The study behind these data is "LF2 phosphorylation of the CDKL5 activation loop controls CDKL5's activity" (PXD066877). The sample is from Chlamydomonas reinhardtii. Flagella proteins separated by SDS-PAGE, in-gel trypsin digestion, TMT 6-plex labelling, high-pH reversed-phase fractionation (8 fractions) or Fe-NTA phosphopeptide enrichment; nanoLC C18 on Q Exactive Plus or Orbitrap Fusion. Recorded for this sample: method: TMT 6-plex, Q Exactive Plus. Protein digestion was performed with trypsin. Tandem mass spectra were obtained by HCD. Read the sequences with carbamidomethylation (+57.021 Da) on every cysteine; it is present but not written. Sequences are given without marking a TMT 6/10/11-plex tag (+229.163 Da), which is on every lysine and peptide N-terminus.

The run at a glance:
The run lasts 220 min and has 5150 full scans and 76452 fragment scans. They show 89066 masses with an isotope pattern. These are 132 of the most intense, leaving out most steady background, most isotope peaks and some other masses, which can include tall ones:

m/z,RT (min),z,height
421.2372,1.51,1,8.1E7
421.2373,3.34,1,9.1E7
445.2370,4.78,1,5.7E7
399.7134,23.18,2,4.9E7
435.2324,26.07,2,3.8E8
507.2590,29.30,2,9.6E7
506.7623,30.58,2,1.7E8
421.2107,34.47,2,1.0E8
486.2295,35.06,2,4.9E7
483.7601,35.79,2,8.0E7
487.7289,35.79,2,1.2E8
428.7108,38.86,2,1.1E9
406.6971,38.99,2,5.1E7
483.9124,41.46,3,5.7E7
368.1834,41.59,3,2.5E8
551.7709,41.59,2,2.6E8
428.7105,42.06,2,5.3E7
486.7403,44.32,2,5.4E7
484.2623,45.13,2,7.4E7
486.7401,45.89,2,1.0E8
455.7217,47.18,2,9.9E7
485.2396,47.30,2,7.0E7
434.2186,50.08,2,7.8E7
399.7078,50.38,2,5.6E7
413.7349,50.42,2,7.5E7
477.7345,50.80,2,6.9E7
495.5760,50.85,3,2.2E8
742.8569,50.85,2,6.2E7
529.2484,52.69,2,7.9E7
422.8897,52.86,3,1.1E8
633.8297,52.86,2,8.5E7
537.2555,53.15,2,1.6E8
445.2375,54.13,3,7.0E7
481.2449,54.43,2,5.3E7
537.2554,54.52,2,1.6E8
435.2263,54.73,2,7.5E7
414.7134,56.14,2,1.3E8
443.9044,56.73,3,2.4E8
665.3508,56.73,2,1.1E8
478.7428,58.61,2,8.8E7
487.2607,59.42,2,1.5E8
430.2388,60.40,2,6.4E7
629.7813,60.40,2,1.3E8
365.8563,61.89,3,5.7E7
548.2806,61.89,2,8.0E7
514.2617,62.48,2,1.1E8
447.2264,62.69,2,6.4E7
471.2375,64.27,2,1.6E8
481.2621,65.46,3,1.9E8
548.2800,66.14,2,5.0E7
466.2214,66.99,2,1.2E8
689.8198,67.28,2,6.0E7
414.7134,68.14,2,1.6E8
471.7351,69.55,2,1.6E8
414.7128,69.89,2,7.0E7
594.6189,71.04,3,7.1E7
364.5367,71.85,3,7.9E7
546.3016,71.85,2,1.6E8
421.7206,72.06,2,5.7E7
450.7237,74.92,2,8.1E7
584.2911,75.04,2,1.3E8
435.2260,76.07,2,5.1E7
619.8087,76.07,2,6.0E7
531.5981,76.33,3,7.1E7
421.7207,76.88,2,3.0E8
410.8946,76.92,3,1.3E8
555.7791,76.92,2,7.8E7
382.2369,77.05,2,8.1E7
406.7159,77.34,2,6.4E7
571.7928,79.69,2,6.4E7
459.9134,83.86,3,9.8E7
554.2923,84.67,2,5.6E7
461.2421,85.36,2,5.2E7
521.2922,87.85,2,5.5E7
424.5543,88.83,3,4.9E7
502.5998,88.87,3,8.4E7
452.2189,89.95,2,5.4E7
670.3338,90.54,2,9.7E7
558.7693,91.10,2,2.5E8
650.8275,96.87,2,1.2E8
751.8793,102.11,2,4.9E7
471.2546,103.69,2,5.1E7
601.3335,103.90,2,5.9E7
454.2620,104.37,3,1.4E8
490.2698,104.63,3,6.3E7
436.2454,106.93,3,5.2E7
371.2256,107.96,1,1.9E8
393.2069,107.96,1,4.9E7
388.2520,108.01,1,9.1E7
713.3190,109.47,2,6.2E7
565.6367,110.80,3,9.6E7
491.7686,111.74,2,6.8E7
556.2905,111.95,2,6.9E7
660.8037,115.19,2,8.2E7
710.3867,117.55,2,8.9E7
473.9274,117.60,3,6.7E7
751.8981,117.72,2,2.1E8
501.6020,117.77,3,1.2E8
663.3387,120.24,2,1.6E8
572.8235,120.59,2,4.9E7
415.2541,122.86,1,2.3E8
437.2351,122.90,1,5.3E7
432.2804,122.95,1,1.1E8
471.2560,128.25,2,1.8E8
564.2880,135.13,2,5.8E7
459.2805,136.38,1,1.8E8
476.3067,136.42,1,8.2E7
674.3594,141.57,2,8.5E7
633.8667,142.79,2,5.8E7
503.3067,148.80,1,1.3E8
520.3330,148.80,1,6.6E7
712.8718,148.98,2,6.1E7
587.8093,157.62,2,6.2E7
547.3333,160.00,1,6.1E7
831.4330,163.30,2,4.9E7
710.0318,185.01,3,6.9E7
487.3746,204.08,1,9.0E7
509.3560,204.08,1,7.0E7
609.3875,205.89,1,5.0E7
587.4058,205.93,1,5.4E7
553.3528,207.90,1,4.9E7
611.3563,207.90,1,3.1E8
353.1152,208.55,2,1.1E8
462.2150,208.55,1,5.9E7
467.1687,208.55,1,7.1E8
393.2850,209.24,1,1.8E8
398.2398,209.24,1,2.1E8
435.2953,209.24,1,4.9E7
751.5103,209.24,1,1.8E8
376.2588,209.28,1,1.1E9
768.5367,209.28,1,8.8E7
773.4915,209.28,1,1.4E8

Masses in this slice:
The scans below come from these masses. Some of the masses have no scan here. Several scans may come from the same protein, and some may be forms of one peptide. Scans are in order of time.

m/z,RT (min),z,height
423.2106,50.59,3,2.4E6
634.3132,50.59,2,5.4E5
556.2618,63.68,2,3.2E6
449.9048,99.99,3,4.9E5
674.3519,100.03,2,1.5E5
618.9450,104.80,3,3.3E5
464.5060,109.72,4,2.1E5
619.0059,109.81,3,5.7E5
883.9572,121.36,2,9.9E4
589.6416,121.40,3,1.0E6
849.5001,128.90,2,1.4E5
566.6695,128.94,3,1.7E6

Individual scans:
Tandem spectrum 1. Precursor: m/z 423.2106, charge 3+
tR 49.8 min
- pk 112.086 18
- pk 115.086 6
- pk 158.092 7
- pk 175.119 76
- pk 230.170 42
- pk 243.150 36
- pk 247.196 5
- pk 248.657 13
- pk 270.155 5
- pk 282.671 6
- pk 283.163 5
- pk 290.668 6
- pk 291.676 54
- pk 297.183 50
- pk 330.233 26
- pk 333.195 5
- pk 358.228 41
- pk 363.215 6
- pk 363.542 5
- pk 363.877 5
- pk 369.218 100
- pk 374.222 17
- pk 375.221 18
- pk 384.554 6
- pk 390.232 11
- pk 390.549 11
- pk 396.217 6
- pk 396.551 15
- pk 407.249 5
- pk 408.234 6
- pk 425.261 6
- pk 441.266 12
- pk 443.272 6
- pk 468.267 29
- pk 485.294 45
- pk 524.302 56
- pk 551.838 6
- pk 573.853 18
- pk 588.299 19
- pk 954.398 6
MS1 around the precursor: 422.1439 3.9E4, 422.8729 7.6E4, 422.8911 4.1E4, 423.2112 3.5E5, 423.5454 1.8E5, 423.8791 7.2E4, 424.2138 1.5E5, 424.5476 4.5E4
Assignment: QM(ox)T(ph)PPGRR
Probability correct: 0.99
Labelled peaks:
- R-NH3 immonium, 112.09
- y1-NH3, 158.09
- y1, 175.12
- cleaved tag, 230.17
- y4^2, 243.15
- y5-NH3^2, 283.16
- y5^2, 291.68
- a1, 330.23
- y6-H3PO4^2, 333.20
- b1, 358.23
- prec-H3PO4^3, 390.55
- internal-PPGR, 408.23
- b2-CH4SO, 441.27
- y4-NH3, 468.27
- y4, 485.29
- b3-H3PO4, 588.30

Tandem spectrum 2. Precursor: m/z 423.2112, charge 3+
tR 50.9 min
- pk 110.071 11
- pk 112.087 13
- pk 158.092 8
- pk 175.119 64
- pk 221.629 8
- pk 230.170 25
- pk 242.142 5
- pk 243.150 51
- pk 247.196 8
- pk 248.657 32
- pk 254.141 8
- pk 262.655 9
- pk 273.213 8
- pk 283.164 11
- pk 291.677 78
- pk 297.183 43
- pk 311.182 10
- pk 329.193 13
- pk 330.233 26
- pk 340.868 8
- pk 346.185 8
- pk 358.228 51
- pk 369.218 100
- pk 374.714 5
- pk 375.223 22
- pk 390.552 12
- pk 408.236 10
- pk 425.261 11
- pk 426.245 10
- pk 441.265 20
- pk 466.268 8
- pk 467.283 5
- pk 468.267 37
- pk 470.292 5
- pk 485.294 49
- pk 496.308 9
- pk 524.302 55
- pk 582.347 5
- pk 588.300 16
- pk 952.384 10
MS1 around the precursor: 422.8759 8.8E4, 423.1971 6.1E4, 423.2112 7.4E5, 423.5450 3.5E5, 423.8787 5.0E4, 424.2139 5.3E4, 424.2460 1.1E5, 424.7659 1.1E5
The same precursor as scan 1. The peaks in common include that scan's b1, y1, y4, y4^2 and y5^2.
Assignment: QM(ox)T(ph)PPGRR
Probability correct: 0.98
Labelled peaks:
- R-NH3 immonium, 112.09
- y1-NH3, 158.09
- y1, 175.12
- cleaved tag, 230.17
- y4^2, 243.15
- y5-NH3^2, 283.16
- y5^2, 291.68
- internal-PGR, 311.18
- a1, 330.23
- b1, 358.23
- prec-H3PO4^3, 390.55
- internal-PPGR, 408.24
- b2-CH4SO, 441.27
- y4-H2O, 467.28
- y4-NH3, 468.27
- y4, 485.29
- y5, 582.35
- b3-H3PO4, 588.30

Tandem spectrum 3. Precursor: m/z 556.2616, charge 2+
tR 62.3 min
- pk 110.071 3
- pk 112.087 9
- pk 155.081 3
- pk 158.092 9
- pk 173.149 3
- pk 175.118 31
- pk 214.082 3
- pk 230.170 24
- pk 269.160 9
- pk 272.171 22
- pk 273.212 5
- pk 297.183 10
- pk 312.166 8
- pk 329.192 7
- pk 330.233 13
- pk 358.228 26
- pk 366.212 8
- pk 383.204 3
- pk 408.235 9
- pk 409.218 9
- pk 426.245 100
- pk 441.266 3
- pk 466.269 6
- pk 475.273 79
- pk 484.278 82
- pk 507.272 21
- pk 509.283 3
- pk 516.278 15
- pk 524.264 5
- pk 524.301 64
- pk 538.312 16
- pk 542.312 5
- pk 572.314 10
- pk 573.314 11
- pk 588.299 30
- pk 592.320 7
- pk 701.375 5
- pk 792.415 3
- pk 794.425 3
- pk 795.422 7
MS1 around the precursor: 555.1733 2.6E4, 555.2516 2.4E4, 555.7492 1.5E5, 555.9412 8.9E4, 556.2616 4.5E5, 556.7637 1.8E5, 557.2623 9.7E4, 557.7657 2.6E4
Against scan 1, this peptide measures about 156.10 Da lighter. The peaks in common include that scan's b1 and y1. Shifted by that mass: scan 1's y4 to 329.19 (y3 here).
Assignment: QM(ox)T(ph)PPGR
Probability correct: 0.99
Labelled peaks:
- R-NH3 immonium, 112.09
- y1-NH3, 158.09
- y1, 175.12
- cleaved tag, 230.17
- y3-NH3, 312.17
- y3, 329.19
- a1, 330.23
- b1, 358.23
- y4-H2O, 408.24
- y4-NH3, 409.22
- y4, 426.25
- b2-CH4SO, 441.27
- prec-H3PO4^2, 507.27
- y5-H3PO4, 509.28
- prec-CH4SO^2, 524.26
- b3-H3PO4, 588.30

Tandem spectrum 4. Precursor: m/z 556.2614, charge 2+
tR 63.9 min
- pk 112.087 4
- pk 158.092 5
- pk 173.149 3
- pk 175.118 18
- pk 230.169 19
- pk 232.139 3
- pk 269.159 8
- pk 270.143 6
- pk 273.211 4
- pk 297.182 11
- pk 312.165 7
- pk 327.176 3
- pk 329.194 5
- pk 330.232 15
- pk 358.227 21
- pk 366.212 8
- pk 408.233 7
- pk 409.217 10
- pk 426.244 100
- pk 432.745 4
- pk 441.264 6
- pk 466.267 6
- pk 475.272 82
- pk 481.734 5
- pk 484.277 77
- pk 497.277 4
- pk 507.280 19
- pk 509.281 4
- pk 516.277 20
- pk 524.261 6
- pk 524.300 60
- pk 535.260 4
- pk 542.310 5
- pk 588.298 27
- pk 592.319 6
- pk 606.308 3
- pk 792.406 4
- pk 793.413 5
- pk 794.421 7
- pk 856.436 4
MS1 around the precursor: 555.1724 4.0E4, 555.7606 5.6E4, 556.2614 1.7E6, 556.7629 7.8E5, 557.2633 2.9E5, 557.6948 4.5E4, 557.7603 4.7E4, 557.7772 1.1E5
Same precursor as scan 3, but 2 min later. Shared peaks include that scan's b1, y1, y3 and y4.
Assignment: QM(ox)T(ph)PPGR
Probability correct: 0.99
Labelled peaks:
- R-NH3 immonium, 112.09
- y1-NH3, 158.09
- y1, 175.12
- cleaved tag, 230.17
- y2, 232.14
- y3-NH3, 312.17
- y3, 329.19
- a1, 330.23
- b1, 358.23
- y4-H2O, 408.23
- y4-NH3, 409.22
- y4, 426.24
- b2-CH4SO, 441.26
- y5-H3PO4, 509.28
- prec-CH4SO^2, 524.26
- b3-H3PO4, 588.30

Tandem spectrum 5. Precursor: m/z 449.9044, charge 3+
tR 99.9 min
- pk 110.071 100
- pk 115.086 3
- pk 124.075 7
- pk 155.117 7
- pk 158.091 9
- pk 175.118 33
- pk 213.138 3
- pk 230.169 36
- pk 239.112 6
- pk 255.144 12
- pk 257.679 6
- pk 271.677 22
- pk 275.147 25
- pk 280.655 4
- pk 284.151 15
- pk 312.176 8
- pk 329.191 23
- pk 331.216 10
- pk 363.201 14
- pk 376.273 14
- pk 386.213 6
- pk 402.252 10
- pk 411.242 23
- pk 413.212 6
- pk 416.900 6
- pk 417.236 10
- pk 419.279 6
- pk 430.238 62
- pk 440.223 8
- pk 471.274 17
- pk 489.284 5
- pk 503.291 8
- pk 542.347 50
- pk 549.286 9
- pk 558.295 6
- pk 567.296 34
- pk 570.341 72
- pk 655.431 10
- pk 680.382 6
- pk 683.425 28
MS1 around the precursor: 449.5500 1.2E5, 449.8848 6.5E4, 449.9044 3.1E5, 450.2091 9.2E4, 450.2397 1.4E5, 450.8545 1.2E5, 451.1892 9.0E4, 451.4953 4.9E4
Assignment: TAS(ph)VIHTGPR
Probability correct: 0.99
Labelled peaks:
- H immonium, 110.07
- y1-NH3, 158.09
- y1, 175.12
- cleaved tag, 230.17
- internal-HT, 239.11
- y2-NH3, 255.14
- y5-H2O^2, 275.15
- y5^2, 284.15
- y3, 329.19
- b1, 331.22
- b2, 402.25
- y4-NH3, 413.21
- y4, 430.24
- b3-H3PO4, 471.27
- y5-H2O, 549.29
- y5, 567.30
- b4-H3PO4, 570.34
- y6, 680.38
- b5-H3PO4, 683.43

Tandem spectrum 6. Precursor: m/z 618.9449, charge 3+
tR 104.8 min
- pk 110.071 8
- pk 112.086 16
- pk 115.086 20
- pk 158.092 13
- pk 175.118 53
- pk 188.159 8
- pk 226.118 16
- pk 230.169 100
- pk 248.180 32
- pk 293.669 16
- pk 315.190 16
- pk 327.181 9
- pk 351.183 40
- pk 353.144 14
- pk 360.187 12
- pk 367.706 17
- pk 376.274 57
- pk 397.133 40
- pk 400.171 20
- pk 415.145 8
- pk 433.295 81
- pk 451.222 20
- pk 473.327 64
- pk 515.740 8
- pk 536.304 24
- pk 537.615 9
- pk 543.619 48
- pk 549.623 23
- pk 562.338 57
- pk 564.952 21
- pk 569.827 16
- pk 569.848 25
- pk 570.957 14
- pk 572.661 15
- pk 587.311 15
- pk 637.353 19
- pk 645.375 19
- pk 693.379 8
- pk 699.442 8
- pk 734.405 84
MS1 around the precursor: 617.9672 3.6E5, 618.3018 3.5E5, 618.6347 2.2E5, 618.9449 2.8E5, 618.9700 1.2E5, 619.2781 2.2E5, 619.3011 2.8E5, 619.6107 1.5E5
Assignment: RMS(ph)DAEM(ox)M(ox)EGK
Probability correct: 0.90
Labelled peaks:
- R-NH3 immonium, 112.09
- cleaved tag, 230.17
- b3-H3PO4^2, 293.67
- b4-H3PO4^2, 351.18
- y1, 376.27
- b4^2, 400.17
- y2, 433.30
- b6-H3PO4^2, 451.22
- y3, 562.34
- y4-CH4SO, 645.38

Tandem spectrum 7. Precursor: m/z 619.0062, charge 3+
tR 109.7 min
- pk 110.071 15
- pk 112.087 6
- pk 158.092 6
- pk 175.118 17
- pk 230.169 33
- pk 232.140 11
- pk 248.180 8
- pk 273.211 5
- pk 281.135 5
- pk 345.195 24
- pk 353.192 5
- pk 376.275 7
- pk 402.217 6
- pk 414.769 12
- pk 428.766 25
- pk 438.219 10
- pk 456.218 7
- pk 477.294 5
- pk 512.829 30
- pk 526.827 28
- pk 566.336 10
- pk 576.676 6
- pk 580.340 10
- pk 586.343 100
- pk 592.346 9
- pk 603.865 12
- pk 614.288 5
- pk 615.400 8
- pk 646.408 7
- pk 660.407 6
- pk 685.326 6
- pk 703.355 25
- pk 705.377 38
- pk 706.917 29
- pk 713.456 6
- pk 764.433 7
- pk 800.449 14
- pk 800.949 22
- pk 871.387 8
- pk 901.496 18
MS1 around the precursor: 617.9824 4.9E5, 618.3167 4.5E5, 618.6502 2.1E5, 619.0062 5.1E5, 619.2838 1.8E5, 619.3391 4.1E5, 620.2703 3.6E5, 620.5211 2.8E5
Assignment: DGPKPVPGIHS(ph)GR
Probability correct: 0.99
Labelled peaks:
- H immonium, 110.07
- R-NH3 immonium, 112.09
- y1-NH3, 158.09
- y1, 175.12
- cleaved tag, 230.17
- y2, 232.14
- b1, 345.20
- y7-H3PO4^2, 353.19
- b2, 402.22
- b4^2, 428.77
- y4-H3PO4, 438.22
- b5^2, 477.29
- b6^2, 526.83
- prec-H3PO4^3, 586.34
- b8^2, 603.87
- b9^2, 660.41
- y7-H3PO4, 705.38
- y12-H3PO4^2, 706.92
- y9-H3PO4, 901.50

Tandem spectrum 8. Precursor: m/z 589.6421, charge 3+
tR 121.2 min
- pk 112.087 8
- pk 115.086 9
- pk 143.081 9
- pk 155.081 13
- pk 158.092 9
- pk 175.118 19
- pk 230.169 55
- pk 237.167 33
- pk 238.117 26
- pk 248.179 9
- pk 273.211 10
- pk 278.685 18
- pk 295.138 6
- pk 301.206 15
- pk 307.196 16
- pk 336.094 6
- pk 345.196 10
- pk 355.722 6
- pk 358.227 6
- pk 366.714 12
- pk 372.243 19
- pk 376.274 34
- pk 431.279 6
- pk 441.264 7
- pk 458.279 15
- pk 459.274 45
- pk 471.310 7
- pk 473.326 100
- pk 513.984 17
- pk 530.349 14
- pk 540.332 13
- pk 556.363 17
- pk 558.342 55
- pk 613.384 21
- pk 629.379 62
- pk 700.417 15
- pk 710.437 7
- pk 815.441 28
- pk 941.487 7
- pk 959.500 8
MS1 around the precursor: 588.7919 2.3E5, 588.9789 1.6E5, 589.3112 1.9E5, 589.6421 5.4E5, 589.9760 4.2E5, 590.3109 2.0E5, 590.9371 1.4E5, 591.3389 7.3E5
Assignment: AASVAADSGPGT(ph)PK
Probability correct: 0.99
Labelled peaks:
- internal-AA-CO, 115.09
- internal-AA, 143.08
- internal-GP, 155.08
- cleaved tag, 230.17
- y2^2, 237.17
- a1, 273.21
- y3-H3PO4^2, 278.69
- b1, 301.21
- y4-H3PO4^2, 307.20
- internal-PGT(ph), 336.09
- y5-H3PO4^2, 355.72
- b2, 372.24
- y1, 376.27
- a3, 431.28
- b3-H2O, 441.26
- b3, 459.27
- y2, 473.33
- a4, 530.35
- b4-H2O, 540.33
- y3-H3PO4, 556.36
- b4, 558.34
- y4-H3PO4, 613.38
- b5, 629.38
- b6, 700.42
- y5-H3PO4, 710.44
- b7, 815.44
- b9-H2O, 941.49
- b9, 959.50

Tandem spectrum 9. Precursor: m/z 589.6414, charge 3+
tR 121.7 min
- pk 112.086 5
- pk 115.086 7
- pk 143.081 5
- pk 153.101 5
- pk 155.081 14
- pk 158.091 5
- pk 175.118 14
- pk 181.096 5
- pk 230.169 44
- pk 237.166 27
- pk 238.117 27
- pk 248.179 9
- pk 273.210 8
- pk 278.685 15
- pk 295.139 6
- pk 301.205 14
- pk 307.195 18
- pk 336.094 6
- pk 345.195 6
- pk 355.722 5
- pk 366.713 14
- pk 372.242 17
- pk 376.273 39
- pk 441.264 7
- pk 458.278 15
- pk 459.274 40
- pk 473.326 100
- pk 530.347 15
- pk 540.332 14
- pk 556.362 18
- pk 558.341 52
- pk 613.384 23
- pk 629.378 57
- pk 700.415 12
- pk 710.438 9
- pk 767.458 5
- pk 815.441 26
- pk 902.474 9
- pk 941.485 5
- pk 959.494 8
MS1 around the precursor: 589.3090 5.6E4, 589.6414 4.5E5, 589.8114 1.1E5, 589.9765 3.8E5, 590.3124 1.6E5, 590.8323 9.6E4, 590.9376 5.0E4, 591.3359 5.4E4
The same precursor as scan 8. The peaks in common include that scan's b4, b5, b6, b7, b9, y1, y2 and y2^2.
Assignment: AASVAADSGPGT(ph)PK
Probability correct: 0.99
Labelled peaks:
- internal-AA-CO, 115.09
- internal-AA, 143.08
- internal-GP, 155.08
- cleaved tag, 230.17
- y2^2, 237.17
- a1, 273.21
- y3-H3PO4^2, 278.69
- b1, 301.21
- y4-H3PO4^2, 307.20
- internal-PGT(ph), 336.09
- y5-H3PO4^2, 355.72
- b2, 372.24
- y1, 376.27
- b3-H2O, 441.26
- b3, 459.27
- y2, 473.33
- a4, 530.35
- b4-H2O, 540.33
- y3-H3PO4, 556.36
- b4, 558.34
- y4-H3PO4, 613.38
- b5, 629.38
- b6, 700.42
- y5-H3PO4, 710.44
- y6-H3PO4, 767.46
- b7, 815.44
- b8, 902.47
- b9-H2O, 941.49
- b9, 959.49

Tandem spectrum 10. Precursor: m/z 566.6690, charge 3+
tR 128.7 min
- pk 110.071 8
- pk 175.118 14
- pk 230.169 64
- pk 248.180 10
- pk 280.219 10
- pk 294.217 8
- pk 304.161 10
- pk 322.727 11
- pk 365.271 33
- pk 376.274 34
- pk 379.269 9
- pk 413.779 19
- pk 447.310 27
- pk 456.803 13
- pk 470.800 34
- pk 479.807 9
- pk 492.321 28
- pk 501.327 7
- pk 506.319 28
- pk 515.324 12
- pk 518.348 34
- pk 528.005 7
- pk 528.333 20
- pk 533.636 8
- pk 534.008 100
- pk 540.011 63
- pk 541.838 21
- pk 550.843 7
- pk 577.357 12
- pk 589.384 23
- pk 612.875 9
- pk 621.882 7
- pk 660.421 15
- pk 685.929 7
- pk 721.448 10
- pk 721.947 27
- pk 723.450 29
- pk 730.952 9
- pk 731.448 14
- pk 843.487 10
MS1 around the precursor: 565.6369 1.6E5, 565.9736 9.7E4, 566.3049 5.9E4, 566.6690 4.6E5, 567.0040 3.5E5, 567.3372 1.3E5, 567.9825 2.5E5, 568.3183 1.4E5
Assignment: KGLS(ph)NAAAAK
Probability correct: 0.99
Labelled peaks:
- cleaved tag, 230.17
- b1^2, 294.22
- b2^2, 322.73
- y1, 376.27
- b3^2, 379.27
- b4-H3PO4^2, 413.78
- y2, 447.31
- b5-H3PO4^2, 470.80
- b6-H3PO4^2, 506.32
- y3, 518.35
- prec-H3PO4^3, 534.01
- b7-H3PO4^2, 541.84
- b8-H3PO4^2, 577.36
- y4, 589.38
- b9-H3PO4^2, 612.88
- y5, 660.42
- y7-H3PO4, 843.49

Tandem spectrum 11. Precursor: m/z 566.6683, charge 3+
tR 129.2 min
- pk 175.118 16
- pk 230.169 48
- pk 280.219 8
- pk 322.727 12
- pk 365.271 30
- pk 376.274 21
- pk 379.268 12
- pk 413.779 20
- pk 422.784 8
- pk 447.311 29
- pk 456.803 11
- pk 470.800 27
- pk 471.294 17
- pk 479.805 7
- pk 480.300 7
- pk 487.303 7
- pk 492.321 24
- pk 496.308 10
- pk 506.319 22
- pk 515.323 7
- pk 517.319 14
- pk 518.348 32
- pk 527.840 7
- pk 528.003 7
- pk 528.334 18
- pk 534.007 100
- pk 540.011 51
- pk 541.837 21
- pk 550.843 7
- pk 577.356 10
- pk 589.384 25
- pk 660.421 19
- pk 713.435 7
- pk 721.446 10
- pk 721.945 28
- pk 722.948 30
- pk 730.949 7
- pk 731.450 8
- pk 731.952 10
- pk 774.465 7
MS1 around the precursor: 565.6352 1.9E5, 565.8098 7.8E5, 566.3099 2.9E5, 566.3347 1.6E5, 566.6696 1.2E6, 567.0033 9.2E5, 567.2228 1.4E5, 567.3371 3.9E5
Same precursor as scan 10. The peaks in common include scan 10's b2^2, b3^2, y1, y2, y3, y4 and y5.
Assignment: KGLS(ph)NAAAAK
Probability correct: 0.99
Labelled peaks:
- cleaved tag, 230.17
- b2^2, 322.73
- y1, 376.27
- b3^2, 379.27
- b4-H3PO4^2, 413.78
- y2, 447.31
- b5-H3PO4^2, 470.80
- b6-H3PO4^2, 506.32
- y3, 518.35
- prec-H3PO4^3, 534.01
- b7-H3PO4^2, 541.84
- b8-H3PO4^2, 577.36
- y4, 589.38
- y5, 660.42
- y6, 774.47

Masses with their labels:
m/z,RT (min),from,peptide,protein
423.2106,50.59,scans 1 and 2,QM(ox)T(ph)PPGRR,Uncharacterized protein (A0A2K3E0P6)
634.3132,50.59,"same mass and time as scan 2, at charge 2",QM(ox)T(ph)PPGRR,Uncharacterized protein (A0A2K3E0P6)
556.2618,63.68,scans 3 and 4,QM(ox)T(ph)PPGR,Uncharacterized protein (A0A2K3E0P6)
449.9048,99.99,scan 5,TAS(ph)VIHTGPR,Uncharacterized protein (A0A2K3E0P6)
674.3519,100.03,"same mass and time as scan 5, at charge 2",TAS(ph)VIHTGPR,Uncharacterized protein (A0A2K3E0P6)
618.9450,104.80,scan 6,RMS(ph)DAEM(ox)M(ox)EGK,Uncharacterized protein (A0A2K3E0P6)
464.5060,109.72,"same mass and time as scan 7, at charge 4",DGPKPVPGIHS(ph)GR,Uncharacterized protein (A0A2K3E0P6)
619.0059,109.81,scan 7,DGPKPVPGIHS(ph)GR,Uncharacterized protein (A0A2K3E0P6)
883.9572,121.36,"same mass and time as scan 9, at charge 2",AASVAADSGPGT(ph)PK,Uncharacterized protein (A0A2K3E0P6)
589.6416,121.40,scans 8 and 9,AASVAADSGPGT(ph)PK,Uncharacterized protein (A0A2K3E0P6)
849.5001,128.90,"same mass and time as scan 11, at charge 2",KGLS(ph)NAAAAK,Uncharacterized protein (A0A2K3E0P6)
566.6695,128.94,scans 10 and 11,KGLS(ph)NAAAAK,Uncharacterized protein (A0A2K3E0P6)

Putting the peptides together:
- Scans 1, 2, 3, 4, 5, 6, 7, 8, 9, 10 and 11: 7 peptides of Uncharacterized protein (CHLRE_02g084150v5, A0A2K3E0P6). These scans cover residues 1704-1717, 1871-1880, 2052-2059, 2179-2202 and 2207-2216 of its 3306 residues.